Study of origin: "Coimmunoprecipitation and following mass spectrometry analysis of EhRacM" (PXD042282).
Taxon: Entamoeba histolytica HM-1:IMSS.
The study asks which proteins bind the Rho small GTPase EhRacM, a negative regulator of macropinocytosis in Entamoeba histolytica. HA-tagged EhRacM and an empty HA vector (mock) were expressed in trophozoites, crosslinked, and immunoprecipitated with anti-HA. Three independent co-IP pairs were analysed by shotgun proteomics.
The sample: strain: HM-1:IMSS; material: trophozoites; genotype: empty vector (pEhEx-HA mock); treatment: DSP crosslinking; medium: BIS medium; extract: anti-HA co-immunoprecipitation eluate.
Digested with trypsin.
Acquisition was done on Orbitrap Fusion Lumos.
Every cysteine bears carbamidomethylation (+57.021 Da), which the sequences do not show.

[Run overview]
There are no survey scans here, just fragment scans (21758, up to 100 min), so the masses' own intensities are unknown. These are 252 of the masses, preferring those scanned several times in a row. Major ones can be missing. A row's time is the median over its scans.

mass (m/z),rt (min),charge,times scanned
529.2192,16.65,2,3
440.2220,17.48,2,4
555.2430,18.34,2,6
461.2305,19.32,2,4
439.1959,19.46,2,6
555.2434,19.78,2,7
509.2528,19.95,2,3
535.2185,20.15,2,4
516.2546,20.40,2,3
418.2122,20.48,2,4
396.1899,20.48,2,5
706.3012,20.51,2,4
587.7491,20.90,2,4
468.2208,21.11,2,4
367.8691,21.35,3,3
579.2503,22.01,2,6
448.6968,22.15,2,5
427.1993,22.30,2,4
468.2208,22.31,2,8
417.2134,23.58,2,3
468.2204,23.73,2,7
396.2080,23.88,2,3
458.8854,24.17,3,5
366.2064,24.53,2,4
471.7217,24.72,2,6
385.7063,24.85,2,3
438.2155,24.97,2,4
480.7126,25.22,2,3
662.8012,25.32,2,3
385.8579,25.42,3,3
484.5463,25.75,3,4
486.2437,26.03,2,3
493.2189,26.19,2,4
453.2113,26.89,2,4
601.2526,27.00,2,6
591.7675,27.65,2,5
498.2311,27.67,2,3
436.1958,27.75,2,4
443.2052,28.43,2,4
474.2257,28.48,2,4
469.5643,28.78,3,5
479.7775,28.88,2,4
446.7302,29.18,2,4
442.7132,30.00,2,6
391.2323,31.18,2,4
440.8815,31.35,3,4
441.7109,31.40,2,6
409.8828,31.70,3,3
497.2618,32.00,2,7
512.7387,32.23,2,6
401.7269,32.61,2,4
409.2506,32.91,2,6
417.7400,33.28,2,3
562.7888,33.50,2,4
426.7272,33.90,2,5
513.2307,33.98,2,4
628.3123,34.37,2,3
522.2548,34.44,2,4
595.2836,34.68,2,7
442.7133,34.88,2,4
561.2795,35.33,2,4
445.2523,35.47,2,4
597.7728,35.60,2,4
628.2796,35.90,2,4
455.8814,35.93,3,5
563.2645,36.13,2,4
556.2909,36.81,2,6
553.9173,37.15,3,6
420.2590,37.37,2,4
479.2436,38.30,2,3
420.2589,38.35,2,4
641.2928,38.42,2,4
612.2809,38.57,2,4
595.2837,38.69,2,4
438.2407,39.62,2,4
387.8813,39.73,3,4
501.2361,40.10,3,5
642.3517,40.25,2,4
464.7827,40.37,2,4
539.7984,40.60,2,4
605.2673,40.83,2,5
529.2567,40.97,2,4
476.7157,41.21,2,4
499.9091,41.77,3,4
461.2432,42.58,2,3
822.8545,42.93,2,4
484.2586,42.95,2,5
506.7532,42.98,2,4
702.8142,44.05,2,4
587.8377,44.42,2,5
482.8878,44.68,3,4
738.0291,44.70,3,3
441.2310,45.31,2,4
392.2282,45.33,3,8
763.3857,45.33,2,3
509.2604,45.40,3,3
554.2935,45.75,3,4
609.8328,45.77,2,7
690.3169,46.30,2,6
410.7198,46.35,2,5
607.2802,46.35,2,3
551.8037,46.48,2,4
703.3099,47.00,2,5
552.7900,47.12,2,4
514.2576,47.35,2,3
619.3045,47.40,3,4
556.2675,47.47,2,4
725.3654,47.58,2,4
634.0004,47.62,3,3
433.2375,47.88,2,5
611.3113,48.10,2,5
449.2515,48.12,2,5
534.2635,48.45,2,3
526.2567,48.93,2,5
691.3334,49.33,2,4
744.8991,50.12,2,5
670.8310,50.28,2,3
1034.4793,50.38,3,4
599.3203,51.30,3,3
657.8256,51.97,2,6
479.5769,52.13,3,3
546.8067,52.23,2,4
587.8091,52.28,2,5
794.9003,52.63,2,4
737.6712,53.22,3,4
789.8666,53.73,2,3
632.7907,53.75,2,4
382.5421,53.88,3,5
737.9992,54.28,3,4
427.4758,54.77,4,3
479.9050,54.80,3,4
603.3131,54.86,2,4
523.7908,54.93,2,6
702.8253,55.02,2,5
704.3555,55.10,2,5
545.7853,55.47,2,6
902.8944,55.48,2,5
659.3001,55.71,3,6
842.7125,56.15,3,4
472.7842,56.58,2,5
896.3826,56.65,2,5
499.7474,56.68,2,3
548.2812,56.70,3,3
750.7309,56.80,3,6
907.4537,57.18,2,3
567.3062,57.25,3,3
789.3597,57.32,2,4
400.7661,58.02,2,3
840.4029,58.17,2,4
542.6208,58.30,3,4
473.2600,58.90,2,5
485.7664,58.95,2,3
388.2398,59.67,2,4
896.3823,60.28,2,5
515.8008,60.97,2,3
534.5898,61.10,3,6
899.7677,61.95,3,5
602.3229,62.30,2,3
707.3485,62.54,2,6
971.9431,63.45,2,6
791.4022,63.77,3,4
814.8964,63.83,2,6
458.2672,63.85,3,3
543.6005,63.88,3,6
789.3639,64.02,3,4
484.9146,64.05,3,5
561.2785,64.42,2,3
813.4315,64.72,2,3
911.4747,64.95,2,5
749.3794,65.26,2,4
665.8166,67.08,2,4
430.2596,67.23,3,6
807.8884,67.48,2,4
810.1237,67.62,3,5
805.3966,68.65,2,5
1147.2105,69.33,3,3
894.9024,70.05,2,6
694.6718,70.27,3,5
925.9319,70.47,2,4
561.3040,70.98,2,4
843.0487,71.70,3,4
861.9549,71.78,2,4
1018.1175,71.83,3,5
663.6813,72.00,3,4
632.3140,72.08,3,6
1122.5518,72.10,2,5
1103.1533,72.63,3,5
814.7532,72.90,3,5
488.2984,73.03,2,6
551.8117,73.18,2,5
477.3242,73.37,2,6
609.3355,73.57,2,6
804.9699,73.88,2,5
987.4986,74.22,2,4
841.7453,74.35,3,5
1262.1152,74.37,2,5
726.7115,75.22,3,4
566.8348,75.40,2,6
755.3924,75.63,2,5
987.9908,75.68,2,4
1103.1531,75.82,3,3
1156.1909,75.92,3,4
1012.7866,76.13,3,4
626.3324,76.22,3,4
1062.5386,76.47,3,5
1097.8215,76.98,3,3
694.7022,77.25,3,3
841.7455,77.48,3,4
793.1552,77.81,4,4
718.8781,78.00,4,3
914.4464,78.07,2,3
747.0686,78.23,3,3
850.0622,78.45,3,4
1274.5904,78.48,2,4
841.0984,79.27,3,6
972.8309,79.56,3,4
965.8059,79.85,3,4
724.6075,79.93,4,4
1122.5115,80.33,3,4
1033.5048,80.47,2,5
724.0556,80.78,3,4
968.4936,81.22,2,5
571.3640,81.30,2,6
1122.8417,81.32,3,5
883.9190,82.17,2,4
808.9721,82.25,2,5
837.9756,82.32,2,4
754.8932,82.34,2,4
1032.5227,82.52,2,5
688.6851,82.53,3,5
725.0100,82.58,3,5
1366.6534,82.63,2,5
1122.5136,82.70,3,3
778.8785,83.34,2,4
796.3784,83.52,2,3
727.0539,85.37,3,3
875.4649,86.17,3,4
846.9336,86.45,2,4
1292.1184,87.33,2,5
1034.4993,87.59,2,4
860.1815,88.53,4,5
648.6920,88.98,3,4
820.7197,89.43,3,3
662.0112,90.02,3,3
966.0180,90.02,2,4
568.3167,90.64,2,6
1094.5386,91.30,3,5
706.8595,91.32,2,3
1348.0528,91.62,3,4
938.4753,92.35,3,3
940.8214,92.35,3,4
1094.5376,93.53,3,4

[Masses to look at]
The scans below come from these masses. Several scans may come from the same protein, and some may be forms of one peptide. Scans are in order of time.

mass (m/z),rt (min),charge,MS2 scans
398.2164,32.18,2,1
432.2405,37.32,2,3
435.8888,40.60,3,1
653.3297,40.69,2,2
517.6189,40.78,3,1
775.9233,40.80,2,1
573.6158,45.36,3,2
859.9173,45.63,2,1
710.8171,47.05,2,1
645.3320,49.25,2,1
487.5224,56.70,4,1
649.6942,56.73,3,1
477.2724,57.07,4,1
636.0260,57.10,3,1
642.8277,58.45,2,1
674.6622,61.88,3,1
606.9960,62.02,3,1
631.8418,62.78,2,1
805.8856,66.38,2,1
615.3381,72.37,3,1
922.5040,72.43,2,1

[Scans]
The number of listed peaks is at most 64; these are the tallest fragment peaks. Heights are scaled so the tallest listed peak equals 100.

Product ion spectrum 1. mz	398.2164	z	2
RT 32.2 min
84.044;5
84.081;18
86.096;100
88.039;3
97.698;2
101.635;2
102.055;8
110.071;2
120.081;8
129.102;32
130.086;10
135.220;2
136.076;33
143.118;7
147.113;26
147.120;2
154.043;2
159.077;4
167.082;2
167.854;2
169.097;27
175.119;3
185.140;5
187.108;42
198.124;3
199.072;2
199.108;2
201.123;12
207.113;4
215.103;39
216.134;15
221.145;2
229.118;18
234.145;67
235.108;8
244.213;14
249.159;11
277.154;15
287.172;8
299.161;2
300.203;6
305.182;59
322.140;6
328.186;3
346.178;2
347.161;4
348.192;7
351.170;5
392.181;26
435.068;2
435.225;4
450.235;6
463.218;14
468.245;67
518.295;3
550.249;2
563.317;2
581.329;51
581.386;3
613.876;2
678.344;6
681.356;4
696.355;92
Ion assignments: 86.096 [imm L/I], 696.355 [y6], 468.245 [y4], 234.145 [y2], 305.182 [y3], 581.329 [y5], 187.108 [a2], 215.103 [b2], 136.076 [imm Y], 129.102 [y1-H2O], 392.181 [internal DIY], 147.113 [y1], 84.081 [imm K-NH3], 229.118 [internal DI], 216.134 [y2-H2O], 277.154 [internal IY], 463.218 [internal DIYA], 201.123 [internal DI-CO], 249.159 [internal IY-CO], 130.086 [y1-NH3], 235.108 [internal YA], 287.172 [y3-H2O], 348.192 [internal IYA], 450.235 [y4-H2O], 678.344 [y6-H2O], 322.140 [internal YAS], 435.225 [internal IYAS], 207.113 [internal YA-CO], 159.077 [internal AS], 328.186 [b3], 88.039 [imm D], 563.317 [y5-H2O]
Likeliest peptide: VDIYASK
Posterior probability: 0.99
Source protein: 60S ribosomal protein L9, putative (EHI_126140, C4LVZ9)

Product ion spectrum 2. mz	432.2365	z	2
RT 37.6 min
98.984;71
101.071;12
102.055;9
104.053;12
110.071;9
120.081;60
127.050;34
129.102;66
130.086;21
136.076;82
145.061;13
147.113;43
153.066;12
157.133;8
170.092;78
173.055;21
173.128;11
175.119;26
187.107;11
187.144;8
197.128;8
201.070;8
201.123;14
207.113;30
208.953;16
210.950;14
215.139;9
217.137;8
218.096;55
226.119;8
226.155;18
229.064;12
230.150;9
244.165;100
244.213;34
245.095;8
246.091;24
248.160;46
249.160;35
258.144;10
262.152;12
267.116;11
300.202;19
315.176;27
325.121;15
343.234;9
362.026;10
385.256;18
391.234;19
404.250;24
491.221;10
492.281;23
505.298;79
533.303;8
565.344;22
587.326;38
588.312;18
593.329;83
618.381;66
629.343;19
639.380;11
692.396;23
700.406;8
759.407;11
Ion assignments: 505.298 [y5], 129.102 [y1-H2O], 618.381 [y6], 218.096 [a2], 248.160 [y2], 147.113 [y1], 246.091 [b2], 404.250 [y4], 130.086 [y1-NH3], 104.053 [imm M], 229.064 [b2-NH3], 258.144 [internal TGV], 230.150 [y2-H2O]
Likeliest peptide: NMITGVTK
Posterior probability: 0.99
Source protein: 60S ribosomal protein L9, putative (EHI_126140, C4LVZ9)
Looks chimeric with: GDVTTFPK (2+, m/z 432.73): 173.055 [b2], 244.165 [y2], 391.234 [y3], 492.281 [y4], 593.329 [y5], 692.396 [y6]

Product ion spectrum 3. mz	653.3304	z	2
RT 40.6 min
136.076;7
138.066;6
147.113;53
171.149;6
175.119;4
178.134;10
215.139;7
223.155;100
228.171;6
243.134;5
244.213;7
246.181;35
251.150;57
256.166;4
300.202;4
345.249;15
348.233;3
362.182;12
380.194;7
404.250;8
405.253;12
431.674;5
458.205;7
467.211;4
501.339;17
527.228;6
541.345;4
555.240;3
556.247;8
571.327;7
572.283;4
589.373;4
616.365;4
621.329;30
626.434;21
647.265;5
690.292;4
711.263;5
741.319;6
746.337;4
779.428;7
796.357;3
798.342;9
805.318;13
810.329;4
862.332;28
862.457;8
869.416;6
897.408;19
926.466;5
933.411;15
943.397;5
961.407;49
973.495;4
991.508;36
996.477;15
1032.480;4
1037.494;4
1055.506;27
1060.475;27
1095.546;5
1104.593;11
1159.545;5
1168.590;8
Ion assignments: 223.155 [a2], 251.150 [b2], 147.113 [y1], 961.407 [b8], 991.508 [y9-CH4SO], 246.181 [y2], 621.329 [parent-CH4SO++], 862.332 [b7], 1055.506 [y9], 1060.475 [b9], 897.408 [b8-CH4SO], 501.339 [y5], 933.411 [a8], 996.477 [b9-CH4SO], 345.249 [y3], 805.318 [b6], 362.182 [b3-H2O], 1104.593 [y10-CH4SO], 798.342 [b7-CH4SO], 1168.590 [y10], 380.194 [b3], 215.139 [internal IE-CO], 136.076 [imm Y], 779.428 [y7], 527.228 [b4], 228.171 [y2-H2O], 741.319 [b6-CH4SO], 431.674 [b7++], 1159.545 [b10], 243.134 [internal IE], 926.466 [y8], 1095.546 [b10-CH4SO], 943.397 [b8-H2O], 1032.480 [a9], 1037.494 [y9-H2O], 256.166 [internal GVV], 690.292 [b5], 616.365 [y6]
Likeliest peptide: HIEM[Oxidation]YDGVVVK
Posterior probability: 0.99
Source protein: 60S ribosomal protein L9, putative (EHI_126140, C4LVZ9)

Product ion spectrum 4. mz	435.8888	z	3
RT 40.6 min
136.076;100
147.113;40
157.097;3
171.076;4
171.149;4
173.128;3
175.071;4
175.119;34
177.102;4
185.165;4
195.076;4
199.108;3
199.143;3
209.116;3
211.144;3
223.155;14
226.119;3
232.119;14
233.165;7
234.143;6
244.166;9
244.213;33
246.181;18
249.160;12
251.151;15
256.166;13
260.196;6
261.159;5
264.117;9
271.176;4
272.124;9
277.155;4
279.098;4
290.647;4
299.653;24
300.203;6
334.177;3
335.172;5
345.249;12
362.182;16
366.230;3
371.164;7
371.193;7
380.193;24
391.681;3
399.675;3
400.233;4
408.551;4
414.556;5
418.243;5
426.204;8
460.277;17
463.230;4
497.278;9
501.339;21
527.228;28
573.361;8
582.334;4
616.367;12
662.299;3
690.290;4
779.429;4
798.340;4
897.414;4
Same neutral mass as scan 3, at another charge and at about the same time. Recurring here: scan 3's b4, b5, y1, y2, y3, y5, y6 and y7.
Ion assignments: 136.076 [imm Y], 147.113 [y1], 527.228 [b4], 380.193 [b3], 501.339 [y5], 246.181 [y2], 362.182 [b3-H2O], 251.151 [b2], 223.155 [a2], 256.166 [internal GVV], 616.367 [y6], 345.249 [y3], 272.124 [internal DGV], 264.117 [b4++], 371.193 [internal DGVV], 414.556 [parent-CH4SO+++], 463.230 [b4-CH4SO], 779.429 [y7], 690.290 [b5], 279.098 [internal YD], 171.149 [internal VV-CO], 798.340 [b7-CH4SO], 897.414 [b8-CH4SO], 199.143 [internal VV], 173.128 [y3++], 662.299 [a5], 157.097 [internal GV]
Likeliest peptide: HIEM[Oxidation]YDGVVVK
Posterior probability: 0.99
Source protein: 60S ribosomal protein L9, putative (EHI_126140, C4LVZ9)

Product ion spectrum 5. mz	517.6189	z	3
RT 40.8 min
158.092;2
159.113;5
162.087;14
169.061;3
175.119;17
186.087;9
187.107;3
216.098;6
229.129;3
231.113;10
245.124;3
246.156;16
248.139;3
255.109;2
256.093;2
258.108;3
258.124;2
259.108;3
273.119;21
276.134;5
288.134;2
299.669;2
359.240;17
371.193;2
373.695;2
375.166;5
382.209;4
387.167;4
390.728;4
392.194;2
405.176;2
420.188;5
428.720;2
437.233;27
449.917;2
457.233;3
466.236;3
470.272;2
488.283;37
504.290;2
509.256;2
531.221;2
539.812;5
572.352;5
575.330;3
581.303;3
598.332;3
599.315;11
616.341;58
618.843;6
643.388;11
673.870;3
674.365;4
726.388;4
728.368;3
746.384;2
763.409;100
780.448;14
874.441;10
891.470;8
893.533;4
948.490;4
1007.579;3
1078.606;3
Ion assignments: 175.119 [y1], 780.448 [y7], 643.388 [y6], 618.843 [y12++], 539.812 [y10++], 572.352 [y5], 159.113 [a2], 390.728 [y7++], 674.365 [y13-NH3++], 893.533 [y8], 726.388 [y14++], 382.209 [y7-NH3++], 187.107 [b2], 1078.606 [y10], 575.330 [y11++], 1007.579 [y9], 673.870 [y13-H2O++], 158.092 [y1-NH3], 504.290 [y9++]
Likeliest peptide: VSQSAANIHAANLVR
Posterior probability: 0.99
Source protein: 60S ribosomal protein L9, putative (EHI_126140, C4LVZ9)

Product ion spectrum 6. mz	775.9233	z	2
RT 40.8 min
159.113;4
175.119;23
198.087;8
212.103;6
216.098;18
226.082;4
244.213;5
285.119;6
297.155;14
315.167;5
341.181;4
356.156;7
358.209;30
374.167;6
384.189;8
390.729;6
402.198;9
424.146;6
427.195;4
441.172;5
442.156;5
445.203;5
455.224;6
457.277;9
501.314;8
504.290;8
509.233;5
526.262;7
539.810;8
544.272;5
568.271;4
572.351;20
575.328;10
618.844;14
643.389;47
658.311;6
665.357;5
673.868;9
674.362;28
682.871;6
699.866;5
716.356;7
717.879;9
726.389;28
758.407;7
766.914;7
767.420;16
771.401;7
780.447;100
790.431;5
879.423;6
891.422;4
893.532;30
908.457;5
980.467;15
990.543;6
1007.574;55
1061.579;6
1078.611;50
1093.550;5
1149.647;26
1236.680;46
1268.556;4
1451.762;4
The same neutral mass as scan 5, at another charge and at about the same time. Recurring here: that scan's y8, y9, y9++, y10, y10++, y11++, y12++ and y14++.
Ion assignments: 780.447 [y7], 1007.574 [y9], 1078.611 [y10], 643.389 [y6], 1236.680 [y12], 893.532 [y8], 726.389 [y14++], 674.362 [y13-NH3++], 1149.647 [y11], 175.119 [y1], 572.351 [y5], 216.098 [internal SQ], 618.844 [y12++], 297.155 [b3-H2O], 575.328 [y11++], 402.198 [b4], 673.868 [y13-H2O++], 717.879 [y14-NH3++], 501.314 [y4], 504.290 [y9++], 384.189 [b4-H2O], 539.810 [y10++], 198.087 [internal SQ-H2O], 766.914 [parent-H2O++], 771.401 [b8], 526.262 [b6-H2O], 658.311 [b7], 390.729 [y7++], 682.871 [y13++], 990.543 [y9-NH3], 455.224 [b5-H2O], 1061.579 [y10-NH3], 374.167 [internal SQSA], 544.272 [b6], 315.167 [b3], 908.457 [b9], 159.113 [a2], 1451.762 [y14]
Likeliest peptide: VSQSAANIHAANLVR
Posterior probability: 0.99
Source protein: 60S ribosomal protein L9, putative (EHI_126140, C4LVZ9)
Looks chimeric with: QDNTITYSGDVPNK (2+, m/z 776.37): 358.209 [y3], 457.277 [y4], 716.356 [y7], 879.423 [y8], 980.467 [y9], 1093.550 [y10]

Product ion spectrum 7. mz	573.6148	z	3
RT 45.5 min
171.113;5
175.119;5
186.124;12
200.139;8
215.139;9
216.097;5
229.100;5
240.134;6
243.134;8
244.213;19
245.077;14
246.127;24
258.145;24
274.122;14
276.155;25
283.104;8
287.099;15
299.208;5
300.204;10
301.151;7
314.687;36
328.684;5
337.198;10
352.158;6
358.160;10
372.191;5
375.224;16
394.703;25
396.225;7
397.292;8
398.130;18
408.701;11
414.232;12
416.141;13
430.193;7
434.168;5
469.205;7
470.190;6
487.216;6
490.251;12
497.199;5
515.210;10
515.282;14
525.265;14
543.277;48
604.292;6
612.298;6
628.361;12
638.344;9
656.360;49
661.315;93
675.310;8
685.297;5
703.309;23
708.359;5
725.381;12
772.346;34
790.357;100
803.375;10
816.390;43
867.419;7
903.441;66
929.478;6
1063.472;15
Ion assignments: 790.357 [y7], 661.315 [y6], 903.441 [y8], 656.360 [b6], 543.277 [b5], 816.390 [b7], 772.346 [y7-H2O], 276.155 [y2], 246.127 [internal IC-CO], 258.145 [y2-H2O], 375.224 [y3], 287.099 [internal GND], 1063.472 [y9], 515.282 [a5], 245.077 [internal DE], 274.122 [internal IC], 525.265 [b5-H2O], 416.141 [internal EGND], 414.232 [b4], 186.124 [internal GK], 490.251 [y4], 408.701 [b7++], 358.160 [internal DEI], 803.375 [y14++], 215.139 [internal EI-CO], 243.134 [internal EI], 396.225 [b4-H2O], 301.151 [internal GKD], 430.193 [internal GKDE], 929.478 [b8], 604.292 [y5], 328.684 [b6++], 171.113 [b2], 299.208 [b3]
Likeliest peptide: LGKDEICLEGNDVEK
Posterior probability: 0.99
Source protein: 60S ribosomal protein L9, putative (EHI_126140, C4LVZ9)

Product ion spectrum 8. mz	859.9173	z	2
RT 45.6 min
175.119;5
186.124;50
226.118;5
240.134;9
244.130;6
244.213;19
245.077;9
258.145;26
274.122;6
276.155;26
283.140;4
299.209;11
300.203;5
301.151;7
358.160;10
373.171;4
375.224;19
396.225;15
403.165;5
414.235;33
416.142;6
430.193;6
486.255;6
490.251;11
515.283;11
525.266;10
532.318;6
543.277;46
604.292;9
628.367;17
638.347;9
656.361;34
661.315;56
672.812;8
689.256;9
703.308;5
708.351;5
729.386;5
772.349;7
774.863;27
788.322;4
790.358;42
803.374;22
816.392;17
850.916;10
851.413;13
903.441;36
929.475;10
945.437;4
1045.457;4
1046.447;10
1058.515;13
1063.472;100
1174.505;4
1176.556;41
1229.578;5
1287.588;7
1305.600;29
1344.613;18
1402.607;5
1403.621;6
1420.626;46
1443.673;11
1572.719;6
Same neutral mass as scan 7, in a different charge state and at about the same time. Recurring here: that scan's y3, y4, y5, y6, y7, y8, y9 and y14++.
Ion assignments: 1063.472 [y9], 661.315 [y6], 186.124 [internal GK], 543.277 [b5], 1420.626 [y12], 790.358 [y7], 1176.556 [y10], 903.441 [y8], 656.361 [b6], 414.235 [b4], 1305.600 [y11], 774.863 [y13++], 258.145 [y2-H2O], 276.155 [y2], 803.374 [y14++], 375.224 [y3], 1344.613 [b12], 816.392 [b7], 628.367 [a6], 396.225 [b4-H2O], 851.413 [parent-H2O++ isotope], 1058.515 [b9], 299.209 [b3], 1443.673 [b13], 490.251 [y4], 515.283 [a5], 850.916 [parent-H2O++], 358.160 [internal DEI], 525.266 [b5-H2O], 1046.447 [y9-NH3], 929.475 [b8], 604.292 [y5], 245.077 [internal DE], 638.347 [b6-H2O], 672.812 [b12++], 772.349 [y7-H2O], 301.151 [internal GKD], 1287.588 [y11-H2O], 1572.719 [b14], 416.142 [internal EGND], 430.193 [internal GKDE], 274.122 [internal IC], 1403.621 [y12-H2O isotope], 486.255 [internal KDEI], 244.130 [internal KD], 403.165 [internal EIC], 1229.578 [b11], 1402.607 [y12-H2O], 1045.457 [y9-H2O], 373.171 [internal KDE]
Likeliest peptide: LGKDEICLEGNDVEK
Posterior probability: 0.99
Source protein: 60S ribosomal protein L9, putative (EHI_126140, C4LVZ9)

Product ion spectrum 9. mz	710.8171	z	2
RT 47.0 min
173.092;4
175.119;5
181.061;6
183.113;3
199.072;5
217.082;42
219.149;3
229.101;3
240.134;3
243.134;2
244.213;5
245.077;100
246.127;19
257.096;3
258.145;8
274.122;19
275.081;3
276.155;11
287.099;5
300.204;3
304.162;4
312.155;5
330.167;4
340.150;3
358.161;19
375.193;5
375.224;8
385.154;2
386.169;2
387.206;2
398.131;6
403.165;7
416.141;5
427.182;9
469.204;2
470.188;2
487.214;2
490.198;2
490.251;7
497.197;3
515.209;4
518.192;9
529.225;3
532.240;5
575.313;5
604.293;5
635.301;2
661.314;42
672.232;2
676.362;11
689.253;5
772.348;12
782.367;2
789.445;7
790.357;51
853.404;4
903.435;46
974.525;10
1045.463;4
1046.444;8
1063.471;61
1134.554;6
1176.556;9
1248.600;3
Compared with scan 8, this peptide measures about 298.20 Da lighter. The peaks in common include that scan's y3, y4, y5, y6, y7, y8, y9 and y10. Moved by the same mass: that scan's b5 to 245.077 (b2 here), b6 to 358.161 (b3 here), b7 to 518.192 (b4 here).
Ion assignments: 245.077 [b2], 1063.471 [y9], 790.357 [y7], 903.435 [y8], 661.314 [y6], 217.082 [a2], 246.127 [internal IC-CO], 274.122 [internal IC], 358.161 [b3], 772.348 [y7-H2O], 276.155 [y2], 518.192 [b4], 1176.556 [y10], 1046.444 [y9-NH3], 258.145 [y2-H2O], 375.224 [y3], 403.165 [internal EIC], 490.251 [y4], 416.141 [internal EGND], 532.240 [y9++], 604.293 [y5], 287.099 [internal GND], 330.167 [a3], 1045.463 [y9-H2O], 340.150 [b3-H2O], 385.154 [internal EIC-H2O], 490.198 [a4], 387.206 [internal ICL], 243.134 [internal EI], 386.169 [internal GNDV]
Likeliest peptide: DEICLEGNDVEK
Posterior probability: 0.99
Source protein: 60S ribosomal protein L9, putative (EHI_126140, C4LVZ9)

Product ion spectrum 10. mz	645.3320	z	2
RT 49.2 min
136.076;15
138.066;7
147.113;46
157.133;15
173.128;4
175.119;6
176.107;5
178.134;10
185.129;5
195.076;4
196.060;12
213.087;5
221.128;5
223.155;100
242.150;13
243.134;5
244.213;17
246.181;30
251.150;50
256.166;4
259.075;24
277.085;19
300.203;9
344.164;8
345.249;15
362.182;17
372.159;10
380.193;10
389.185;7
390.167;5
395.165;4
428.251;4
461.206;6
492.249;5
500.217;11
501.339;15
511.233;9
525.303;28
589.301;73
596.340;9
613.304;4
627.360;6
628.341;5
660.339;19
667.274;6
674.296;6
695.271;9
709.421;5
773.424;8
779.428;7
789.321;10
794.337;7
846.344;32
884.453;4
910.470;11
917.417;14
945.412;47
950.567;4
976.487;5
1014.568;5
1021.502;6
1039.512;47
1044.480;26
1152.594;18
Relative to scan 4, the neutral mass is about 16.00 Da lighter. Recurring here: that scan's b2, b3, y1, y2, y3, y5 and y7. Moved by the same mass: scan 4's b4 to 511.233, b5 to 674.296.
Ion assignments: 223.155 [a2], 251.150 [b2], 945.412 [b8], 1039.512 [y9], 147.113 [y1], 846.344 [b7], 246.181 [y2], 1044.480 [b9], 1152.594 [y10], 362.182 [b3-H2O], 501.339 [y5], 136.076 [imm Y], 345.249 [y3], 917.417 [a8], 910.470 [y8], 380.193 [b3], 789.321 [b6], 511.233 [b4], 779.428 [y7], 674.296 [b5], 1021.502 [y9-H2O], 243.134 [internal IE], 256.166 [internal GVV], 395.165 [b6++]
Likeliest peptide: HIEMYDGVVVK
Posterior probability: 0.99
Source protein: 60S ribosomal protein L9, putative (EHI_126140, C4LVZ9)
Looks chimeric with: EM[Oxidation]IQLAPPTM[Oxidation]K (2+, m/z 645.82): 277.085 [b2], 390.167 [b3], 492.249 [y4], 589.301 [y5], 660.339 [y6], 773.424 [y7], 1014.568 [y9]

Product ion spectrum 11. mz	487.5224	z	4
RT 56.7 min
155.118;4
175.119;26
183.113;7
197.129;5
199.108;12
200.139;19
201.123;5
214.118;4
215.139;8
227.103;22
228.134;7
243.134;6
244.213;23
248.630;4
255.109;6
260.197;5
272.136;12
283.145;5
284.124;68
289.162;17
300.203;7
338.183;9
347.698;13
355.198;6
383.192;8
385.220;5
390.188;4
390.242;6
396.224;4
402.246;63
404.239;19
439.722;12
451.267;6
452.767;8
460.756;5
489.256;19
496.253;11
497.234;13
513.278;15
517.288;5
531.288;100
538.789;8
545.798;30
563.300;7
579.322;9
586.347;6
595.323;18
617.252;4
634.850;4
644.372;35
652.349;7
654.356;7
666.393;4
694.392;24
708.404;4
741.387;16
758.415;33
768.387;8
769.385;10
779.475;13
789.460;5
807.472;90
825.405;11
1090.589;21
Ion assignments: 531.288 [y4], 807.472 [b7], 284.124 [internal PEG], 402.246 [y3], 644.372 [y5], 758.415 [y6], 545.798 [b10++], 175.119 [y1], 694.392 [b6], 227.103 [internal PE], 1090.589 [b10], 200.139 [internal NI-CO], 404.239 [b7++], 595.323 [b5], 289.162 [y2], 741.387 [y6-NH3], 513.278 [y4-H2O], 497.234 [internal PEGVN], 347.698 [b6++], 779.475 [a7], 272.136 [y2-NH3], 199.108 [internal PE-CO], 496.253 [b4], 383.192 [internal PEGV], 452.767 [b8++], 215.139 [internal IE-CO], 228.134 [internal NI], 652.349 [b12++], 243.134 [internal IE], 789.460 [b7-H2O], 517.288 [b9++], 385.220 [y3-NH3], 248.630 [b4++], 666.393 [a6], 214.118 [internal VN]
Likeliest peptide: KTEHVVIPEGVNIEINR
Posterior probability: 0.99
Source protein: 60S ribosomal protein L9, putative (EHI_126140, C4LVZ9)

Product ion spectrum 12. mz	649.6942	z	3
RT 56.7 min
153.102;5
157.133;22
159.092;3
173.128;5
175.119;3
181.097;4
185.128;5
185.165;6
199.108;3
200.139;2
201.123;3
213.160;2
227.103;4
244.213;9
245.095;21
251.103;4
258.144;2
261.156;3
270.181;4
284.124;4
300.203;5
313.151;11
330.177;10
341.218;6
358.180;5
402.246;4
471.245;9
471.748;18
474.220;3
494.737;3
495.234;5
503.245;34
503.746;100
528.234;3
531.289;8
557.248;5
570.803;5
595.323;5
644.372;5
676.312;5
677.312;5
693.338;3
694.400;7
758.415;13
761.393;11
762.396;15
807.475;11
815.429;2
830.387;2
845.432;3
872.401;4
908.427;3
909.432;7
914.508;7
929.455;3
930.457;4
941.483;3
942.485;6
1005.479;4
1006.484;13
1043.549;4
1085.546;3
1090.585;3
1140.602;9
The same neutral mass as scan 11, in a different charge state and at about the same time. Recurring here: scan 11's b5, b7, b10, y1, y3, y4, y5 and y6.
Ion assignments: 758.415 [y6], 807.475 [b7], 1140.602 [y10], 531.289 [y4], 914.508 [y8], 595.323 [b5], 570.803 [y10++], 644.372 [y5], 402.246 [y3], 1043.549 [y9], 175.119 [y1], 1090.585 [b10]
Likeliest peptide: KTEHVVIPEGVNIEINR
Posterior probability: 0.99
Source protein: 60S ribosomal protein L9, putative (EHI_126140, C4LVZ9)

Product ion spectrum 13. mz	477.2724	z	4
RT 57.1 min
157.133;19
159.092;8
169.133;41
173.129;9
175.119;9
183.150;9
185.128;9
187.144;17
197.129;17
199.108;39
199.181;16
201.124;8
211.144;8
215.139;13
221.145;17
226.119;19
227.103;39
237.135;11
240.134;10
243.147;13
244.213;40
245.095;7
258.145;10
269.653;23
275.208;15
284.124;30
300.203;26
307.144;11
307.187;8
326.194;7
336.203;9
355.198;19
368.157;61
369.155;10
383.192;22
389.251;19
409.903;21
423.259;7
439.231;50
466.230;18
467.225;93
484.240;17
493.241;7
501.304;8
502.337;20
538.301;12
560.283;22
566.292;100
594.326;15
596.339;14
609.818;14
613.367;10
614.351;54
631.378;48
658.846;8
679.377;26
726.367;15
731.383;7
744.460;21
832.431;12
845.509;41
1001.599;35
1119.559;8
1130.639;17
Ion assignments: 566.292 [b5], 467.225 [b4], 368.157 [b3], 614.351 [y11++], 439.231 [a4], 631.378 [y5], 845.509 [y7], 227.103 [internal PE], 199.108 [internal PE-CO], 1001.599 [y9], 284.124 [internal PEG], 679.377 [b6], 383.192 [internal PEGV], 744.460 [y6], 409.903 [y11+++], 502.337 [y4], 389.251 [y3], 484.240 [internal PEGVT], 197.129 [internal TI-H2O], 187.144 [internal TI-CO], 1130.639 [y10], 275.208 [y2], 215.139 [internal TI], 243.147 [internal NK], 538.301 [a5], 237.135 [internal HV], 258.145 [internal GVT], 613.367 [y5-H2O], 240.134 [internal GVT-H2O], 336.203 [internal HVV], 183.150 [internal IP-CO], 173.129 [internal VT-CO], 501.304 [y9++], 201.124 [internal VT], 211.144 [internal IP], 307.187 [y5-H2O++], 423.259 [y7++]
Likeliest peptide: TEHVVIPEGVTIEINKK
Posterior probability: 0.99
Source protein: a variant or close relative of 60S ribosomal protein L9, putative (EHI_126140, C4LVZ9)

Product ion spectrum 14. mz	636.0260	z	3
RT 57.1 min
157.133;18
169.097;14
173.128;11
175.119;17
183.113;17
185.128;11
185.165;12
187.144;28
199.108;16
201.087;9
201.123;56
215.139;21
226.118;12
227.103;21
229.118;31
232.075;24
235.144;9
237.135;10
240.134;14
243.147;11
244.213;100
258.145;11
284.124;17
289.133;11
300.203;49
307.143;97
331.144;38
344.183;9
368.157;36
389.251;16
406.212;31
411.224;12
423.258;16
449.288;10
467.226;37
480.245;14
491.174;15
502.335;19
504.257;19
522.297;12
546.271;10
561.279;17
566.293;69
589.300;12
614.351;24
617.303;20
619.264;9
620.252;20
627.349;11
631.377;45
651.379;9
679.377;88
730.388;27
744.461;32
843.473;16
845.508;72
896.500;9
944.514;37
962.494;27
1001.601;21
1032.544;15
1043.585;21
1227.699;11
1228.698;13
The same neutral mass as scan 13, in a different charge state and at about the same time. Shared peaks include that scan's y3, y4, y5, y6, y7, y7++, y9 and y11++.
Ion assignments: 679.377 [b6], 845.508 [y7], 566.293 [b5], 631.377 [y5], 467.226 [b4], 368.157 [b3], 744.461 [y6], 962.494 [b9], 614.351 [y11++], 1001.601 [y9], 502.335 [y4], 284.124 [internal PEG], 423.258 [y7++], 389.251 [y3], 240.134 [internal GVT-H2O], 1228.698 [y11 isotope], 1227.699 [y11], 258.145 [internal GVT], 449.288 [internal HVVI], 344.183 [internal TIE], 651.379 [a6]
Likeliest peptide: TEHVVIPEGVTIEINKK
Posterior probability: 0.99
Source protein: a variant or close relative of 60S ribosomal protein L9, putative (EHI_126140, C4LVZ9)

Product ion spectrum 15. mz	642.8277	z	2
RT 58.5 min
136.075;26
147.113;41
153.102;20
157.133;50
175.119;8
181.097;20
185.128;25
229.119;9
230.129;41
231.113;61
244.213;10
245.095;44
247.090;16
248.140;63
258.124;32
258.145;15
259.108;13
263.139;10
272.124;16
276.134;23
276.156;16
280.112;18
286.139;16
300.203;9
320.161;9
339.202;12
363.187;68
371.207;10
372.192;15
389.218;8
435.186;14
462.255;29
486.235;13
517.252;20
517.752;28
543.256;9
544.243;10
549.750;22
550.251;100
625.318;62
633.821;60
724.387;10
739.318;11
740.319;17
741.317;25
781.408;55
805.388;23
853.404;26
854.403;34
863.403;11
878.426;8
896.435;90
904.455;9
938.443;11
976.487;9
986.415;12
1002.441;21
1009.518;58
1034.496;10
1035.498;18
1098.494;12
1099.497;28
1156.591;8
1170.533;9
Ion assignments: 896.435 [y8], 363.187 [y3], 248.140 [a2], 625.318 [y5], 633.821 [parent-H2O++], 781.408 [y7], 147.113 [y1], 258.124 [b2-H2O], 462.255 [y4], 136.075 [imm Y], 276.134 [b2], 805.388 [b7-H2O], 272.124 [internal DGV], 286.139 [internal LDG], 276.156 [y2], 372.192 [b3-NH3], 258.145 [y2-H2O], 435.186 [internal DGVY], 259.108 [b2-NH3], 486.235 [b4-H2O], 371.207 [b3-H2O], 544.243 [b5-NH3], 724.387 [y6], 263.139 [internal VY], 320.161 [internal GVY], 229.119 [internal LD], 543.256 [b5-H2O], 904.455 [b8-H2O], 1156.591 [y10], 389.218 [b3], 878.426 [y8-H2O]
Likeliest peptide: QFLDGVYVSEK
Posterior probability: 0.99
Source protein: 60S ribosomal protein L9, putative (EHI_126140, C4LVZ9)

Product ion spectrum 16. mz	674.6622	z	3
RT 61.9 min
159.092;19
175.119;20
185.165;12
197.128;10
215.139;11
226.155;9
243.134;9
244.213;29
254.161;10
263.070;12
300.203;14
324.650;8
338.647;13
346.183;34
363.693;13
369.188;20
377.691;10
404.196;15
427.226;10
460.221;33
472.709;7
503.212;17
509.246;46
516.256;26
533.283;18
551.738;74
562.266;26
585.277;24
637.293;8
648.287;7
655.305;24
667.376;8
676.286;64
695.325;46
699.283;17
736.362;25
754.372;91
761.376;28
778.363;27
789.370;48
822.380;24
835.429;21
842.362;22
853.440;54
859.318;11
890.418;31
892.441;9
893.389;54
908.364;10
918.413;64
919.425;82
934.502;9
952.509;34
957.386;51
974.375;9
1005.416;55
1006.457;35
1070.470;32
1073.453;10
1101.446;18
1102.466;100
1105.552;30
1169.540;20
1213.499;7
Ion assignments: 754.372 [b7], 893.389 [y7-CH4SO], 853.440 [b8], 957.386 [y7], 509.246 [y4], 695.325 [y5], 346.183 [y3], 952.509 [b9], 1070.470 [y8], 778.363 [y6-CH4SO], 736.362 [b7-H2O], 585.277 [y9++], 655.305 [b6], 842.362 [y6], 835.429 [b8-H2O], 1169.540 [y9], 175.119 [y1], 159.092 [imm W], 377.691 [b7++], 427.226 [b8++], 934.502 [b9-H2O], 667.376 [internal PKENVV], 637.293 [b6-H2O]
Likeliest peptide: EGPKENVVVIDM[Oxidation]WYGNR
Posterior probability: 0.99
Source protein: 60S ribosomal protein L9, putative (EHI_126140, C4LVZ9)

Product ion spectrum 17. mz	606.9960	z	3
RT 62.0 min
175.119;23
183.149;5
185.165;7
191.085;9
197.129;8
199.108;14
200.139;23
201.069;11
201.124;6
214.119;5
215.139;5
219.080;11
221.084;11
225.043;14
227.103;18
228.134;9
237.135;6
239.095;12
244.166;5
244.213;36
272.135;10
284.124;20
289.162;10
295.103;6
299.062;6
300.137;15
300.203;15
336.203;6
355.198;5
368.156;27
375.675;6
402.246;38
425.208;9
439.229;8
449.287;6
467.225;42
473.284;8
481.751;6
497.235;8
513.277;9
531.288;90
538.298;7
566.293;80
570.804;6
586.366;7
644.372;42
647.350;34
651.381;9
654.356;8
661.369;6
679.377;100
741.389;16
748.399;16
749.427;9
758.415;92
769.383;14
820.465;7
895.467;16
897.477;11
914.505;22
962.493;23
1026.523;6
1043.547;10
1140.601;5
Relative to scan 11, this peptide measures about 128.09 Da lighter. Recurring here: that scan's y1, y2, y3, y4, y5 and y6. Moved by the same mass: scan 11's b4 to 368.156 (b3 here), b5 to 467.225 (b4 here), b6 to 566.293 (b5 here), b7 to 679.377 (b6 here), b10 to 962.493 (b9 here).
Ion assignments: 679.377 [b6], 758.415 [y6], 531.288 [y4], 566.293 [b5], 644.372 [y5], 467.225 [b4], 402.246 [y3], 368.156 [b3], 962.493 [b9], 200.139 [internal NI-CO], 175.119 [y1], 914.505 [y8], 284.124 [internal PEG], 227.103 [internal PE], 741.389 [y6-NH3], 199.108 [internal PE-CO], 897.477 [y8-NH3], 289.162 [y2], 272.135 [y2-NH3], 1043.547 [y9], 651.381 [a6], 513.277 [y4-H2O], 228.134 [internal NI], 439.229 [a4], 497.235 [internal PEGVN], 538.298 [a5], 661.369 [b6-H2O], 449.287 [internal HVVI], 481.751 [b9++], 1026.523 [y9-NH3], 336.203 [internal HVV], 570.804 [y10++], 237.135 [internal HV], 1140.601 [y10], 214.119 [internal VN]
Likeliest peptide: TEHVVIPEGVNIEINR
Posterior probability: 0.99
Source protein: 60S ribosomal protein L9, putative (EHI_126140, C4LVZ9)

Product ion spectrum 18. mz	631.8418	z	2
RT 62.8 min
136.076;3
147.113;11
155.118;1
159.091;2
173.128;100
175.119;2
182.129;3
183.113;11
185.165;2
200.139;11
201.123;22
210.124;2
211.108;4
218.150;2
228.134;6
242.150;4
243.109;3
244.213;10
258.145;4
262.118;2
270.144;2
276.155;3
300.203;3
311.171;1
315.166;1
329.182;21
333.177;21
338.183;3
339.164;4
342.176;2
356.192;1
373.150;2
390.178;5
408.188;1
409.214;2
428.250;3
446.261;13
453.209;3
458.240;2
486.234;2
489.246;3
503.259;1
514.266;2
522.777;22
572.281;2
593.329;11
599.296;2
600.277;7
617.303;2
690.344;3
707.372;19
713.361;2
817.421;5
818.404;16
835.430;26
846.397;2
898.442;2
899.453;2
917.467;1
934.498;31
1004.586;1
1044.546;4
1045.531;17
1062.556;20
Ion assignments: 173.128 [a2], 934.498 [y8], 835.430 [y7], 201.123 [b2], 522.777 [y9-H2O++], 329.182 [b3], 333.177 [y3], 1062.556 [y9], 707.372 [y6], 1045.531 [y9-NH3], 818.404 [y7-NH3], 446.261 [y4], 183.113 [b2-H2O], 593.329 [y5], 200.139 [internal QV-CO], 147.113 [y1], 228.134 [internal QV], 817.421 [b7], 390.178 [internal QNF], 242.150 [internal IQ], 258.145 [y2-H2O], 1044.546 [y9-H2O], 428.250 [b4], 276.155 [y2], 243.109 [internal QN], 690.344 [y6-NH3], 489.246 [internal VQNF], 409.214 [y7-H2O++], 342.176 [internal VQN], 262.118 [internal NF], 315.166 [y3-H2O], 311.171 [b3-H2O], 917.467 [y8-NH3], 356.192 [internal QVQ], 503.259 [internal QNFL]
Likeliest peptide: SIQVQNFLGEK
Posterior probability: 0.99
Source protein: 60S ribosomal protein L9, putative (EHI_126140, C4LVZ9)

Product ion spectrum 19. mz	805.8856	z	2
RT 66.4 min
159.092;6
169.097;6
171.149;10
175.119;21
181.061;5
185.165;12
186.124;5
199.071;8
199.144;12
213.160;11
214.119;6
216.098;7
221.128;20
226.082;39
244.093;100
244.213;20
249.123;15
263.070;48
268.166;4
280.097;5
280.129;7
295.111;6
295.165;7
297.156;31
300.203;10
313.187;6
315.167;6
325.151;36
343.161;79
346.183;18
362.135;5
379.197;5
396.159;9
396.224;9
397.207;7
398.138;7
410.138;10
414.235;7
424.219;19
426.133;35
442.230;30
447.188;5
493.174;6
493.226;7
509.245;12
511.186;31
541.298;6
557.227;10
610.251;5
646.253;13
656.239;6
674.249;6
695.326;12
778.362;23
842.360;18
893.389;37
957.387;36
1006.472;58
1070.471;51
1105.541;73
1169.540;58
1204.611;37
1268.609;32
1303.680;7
Against scan 16, this peptide measures about 411.21 Da lighter. Shared peaks include that scan's y1, y3, y4, y5, y6, y7, y8 and y9. Moved by the same mass: that scan's b6 to 244.093 (b2 here), b7 to 343.161 (b3 here), b8 to 442.230 (b4 here), b9 to 541.298 (b5 here).
Ion assignments: 244.093 [b2], 343.161 [b3], 1105.541 [y9-CH4SO], 1006.472 [y8-CH4SO], 1169.540 [y9], 1070.471 [y8], 263.070 [internal DM[Oxidation]], 226.082 [b2-H2O], 1204.611 [y10-CH4SO], 893.389 [y7-CH4SO], 325.151 [b3-H2O], 957.387 [y7], 1268.609 [y10], 442.230 [b4], 778.362 [y6-CH4SO], 175.119 [y1], 424.219 [b4-H2O], 842.360 [y6], 346.183 [y3], 185.165 [internal VI-CO], 695.326 [y5], 509.245 [y4], 199.144 [internal VV], 213.160 [internal VI], 171.149 [internal VV-CO], 216.098 [a2], 414.235 [a4], 1303.680 [y11-CH4SO], 541.298 [b5], 315.167 [a3], 159.092 [imm W], 214.119 [internal NV], 313.187 [internal NVV], 186.124 [internal NV-CO]
Likeliest peptide: ENVVVIDM[Oxidation]WYGNR
Posterior probability: 0.99
Source protein: 60S ribosomal protein L9, putative (EHI_126140, C4LVZ9)

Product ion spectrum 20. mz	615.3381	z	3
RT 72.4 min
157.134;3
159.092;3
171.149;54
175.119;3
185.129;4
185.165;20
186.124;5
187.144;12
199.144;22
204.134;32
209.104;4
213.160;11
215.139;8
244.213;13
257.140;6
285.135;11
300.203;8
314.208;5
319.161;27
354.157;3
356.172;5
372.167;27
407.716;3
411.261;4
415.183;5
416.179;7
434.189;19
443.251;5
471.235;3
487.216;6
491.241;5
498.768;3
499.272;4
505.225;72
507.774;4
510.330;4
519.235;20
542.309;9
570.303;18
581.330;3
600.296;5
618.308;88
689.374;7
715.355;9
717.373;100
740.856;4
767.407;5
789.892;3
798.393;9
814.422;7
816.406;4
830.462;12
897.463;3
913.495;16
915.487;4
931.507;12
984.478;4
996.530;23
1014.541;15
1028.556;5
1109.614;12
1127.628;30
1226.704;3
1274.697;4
Ion assignments: 717.373 [b6], 618.308 [y6], 505.225 [y5], 171.149 [a2], 204.134 [y2], 1127.628 [b10], 319.161 [y3], 372.167 [internal YAH], 996.530 [b9-H2O], 199.144 [b2], 185.165 [internal LV-CO], 519.235 [internal YAHF], 434.189 [y4], 570.303 [b5], 913.495 [b8], 1014.541 [b9], 830.462 [y8], 931.507 [y9], 187.144 [internal TL-CO], 1109.614 [b10-H2O], 285.135 [internal HF], 213.160 [internal LV], 542.309 [a5], 215.139 [internal TL], 814.422 [b7], 689.374 [a6], 416.179 [y4-H2O], 257.140 [internal HF-CO], 487.216 [y5-H2O], 186.124 [y2-H2O], 356.172 [internal AHF], 600.296 [y6-H2O], 415.183 [internal IADD], 314.208 [internal VTL], 1274.697 [y12], 507.774 [b9++], 185.129 [internal IA], 209.104 [internal AH], 499.272 [b9-H2O++ isotope], 411.261 [internal PVTL], 510.330 [internal PVTLV], 498.768 [b9-H2O++], 471.235 [internal VYAH], 157.134 [internal IA-CO], 1226.704 [b11], 407.716 [b7++]
Likeliest peptide: VVYAHFPVTLVIADDGK
Posterior probability: 0.99
Source protein: 60S ribosomal protein L9, putative (EHI_126140, C4LVZ9)

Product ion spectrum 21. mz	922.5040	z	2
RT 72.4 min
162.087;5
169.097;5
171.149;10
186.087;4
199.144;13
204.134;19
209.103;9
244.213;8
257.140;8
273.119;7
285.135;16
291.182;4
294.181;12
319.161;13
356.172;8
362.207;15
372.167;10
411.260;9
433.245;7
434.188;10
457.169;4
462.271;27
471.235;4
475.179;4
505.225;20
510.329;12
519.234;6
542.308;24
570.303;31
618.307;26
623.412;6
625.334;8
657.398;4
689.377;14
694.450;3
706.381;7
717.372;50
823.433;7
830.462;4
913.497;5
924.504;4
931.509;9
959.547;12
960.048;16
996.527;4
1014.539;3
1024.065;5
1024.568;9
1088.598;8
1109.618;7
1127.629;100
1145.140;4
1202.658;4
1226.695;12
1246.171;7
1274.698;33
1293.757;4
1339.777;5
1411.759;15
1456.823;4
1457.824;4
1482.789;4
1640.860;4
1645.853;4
Same neutral mass as scan 20, at another charge and at about the same time. Shared peaks include scan 20's y2, y3, y4, y5, y6, y8, y9 and y12.
Ion assignments: 1127.629 [b10], 717.372 [b6], 1274.698 [y12], 570.303 [b5], 618.307 [y6], 542.308 [a5], 505.225 [y5], 204.134 [y2], 285.135 [internal HF], 362.207 [b3], 1411.759 [y13], 689.377 [a6], 199.144 [b2], 319.161 [y3], 1226.695 [b11], 510.329 [internal PVTLV], 434.188 [y4], 372.167 [internal YAH], 171.149 [a2], 411.260 [internal PVTL], 931.509 [y9], 209.103 [internal AH], 257.140 [internal HF-CO], 356.172 [internal AHF], 706.381 [y13++], 433.245 [b4], 1109.618 [b10-H2O], 823.433 [y15++], 623.412 [internal PVTLVI], 519.234 [internal YAHF], 1339.777 [b12], 913.497 [b8], 830.462 [y8], 471.235 [internal VYAH], 1482.789 [y14], 1640.860 [b15], 996.527 [b9-H2O], 1645.853 [y15], 1014.539 [b9]
Likeliest peptide: VVYAHFPVTLVIADDGK
Posterior probability: 0.99
Source protein: 60S ribosomal protein L9, putative (EHI_126140, C4LVZ9)
Looks chimeric with: SGQSDLQEPIALRPTSETIIYPAFK (3+, m/z 921.15): 273.119 [b3], 294.181 [y2], 462.271 [y4], 475.179 [b5], 625.334 [y5]

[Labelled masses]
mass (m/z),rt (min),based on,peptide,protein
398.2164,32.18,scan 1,VDIYASK,"60S ribosomal protein L9, putative (C4LVZ9)"
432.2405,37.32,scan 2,NMITGVTK,"60S ribosomal protein L9, putative (C4LVZ9)"
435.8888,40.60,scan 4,HIEM[Oxidation]YDGVVVK,"60S ribosomal protein L9, putative (C4LVZ9)"
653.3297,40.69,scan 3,HIEM[Oxidation]YDGVVVK,"60S ribosomal protein L9, putative (C4LVZ9)"
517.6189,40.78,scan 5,VSQSAANIHAANLVR,"60S ribosomal protein L9, putative (C4LVZ9)"
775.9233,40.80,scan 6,VSQSAANIHAANLVR,"60S ribosomal protein L9, putative (C4LVZ9)"
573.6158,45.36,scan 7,LGKDEICLEGNDVEK,"60S ribosomal protein L9, putative (C4LVZ9)"
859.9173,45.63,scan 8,LGKDEICLEGNDVEK,"60S ribosomal protein L9, putative (C4LVZ9)"
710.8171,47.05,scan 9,DEICLEGNDVEK,"60S ribosomal protein L9, putative (C4LVZ9)"
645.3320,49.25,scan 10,HIEMYDGVVVK,"60S ribosomal protein L9, putative (C4LVZ9)"
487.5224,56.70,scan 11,KTEHVVIPEGVNIEINR,"60S ribosomal protein L9, putative (C4LVZ9)"
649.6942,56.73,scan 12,KTEHVVIPEGVNIEINR,"60S ribosomal protein L9, putative (C4LVZ9)"
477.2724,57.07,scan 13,TEHVVIPEGVTIEINKK,"a variant or close relative of 60S ribosomal protein L9, putative (C4LVZ9)"
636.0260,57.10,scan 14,TEHVVIPEGVTIEINKK,"a variant or close relative of 60S ribosomal protein L9, putative (C4LVZ9)"
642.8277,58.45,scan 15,QFLDGVYVSEK,"60S ribosomal protein L9, putative (C4LVZ9)"
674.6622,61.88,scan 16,EGPKENVVVIDM[Oxidation]WYGNR,"60S ribosomal protein L9, putative (C4LVZ9)"
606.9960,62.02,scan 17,TEHVVIPEGVNIEINR,"60S ribosomal protein L9, putative (C4LVZ9)"
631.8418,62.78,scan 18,SIQVQNFLGEK,"60S ribosomal protein L9, putative (C4LVZ9)"
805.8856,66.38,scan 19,ENVVVIDM[Oxidation]WYGNR,"60S ribosomal protein L9, putative (C4LVZ9)"
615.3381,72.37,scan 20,VVYAHFPVTLVIADDGK,"60S ribosomal protein L9, putative (C4LVZ9)"
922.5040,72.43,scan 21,VVYAHFPVTLVIADDGK,"60S ribosomal protein L9, putative (C4LVZ9)"

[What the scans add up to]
- Scans 1, 2, 3, 4, 5, 6, 7, 8, 9, 10, 11, 12, 13, 14, 15, 16, 17, 18, 19, 20 and 21: 14 peptides of 60S ribosomal protein L9, putative (EHI_126140, C4LVZ9) or of its close relatives.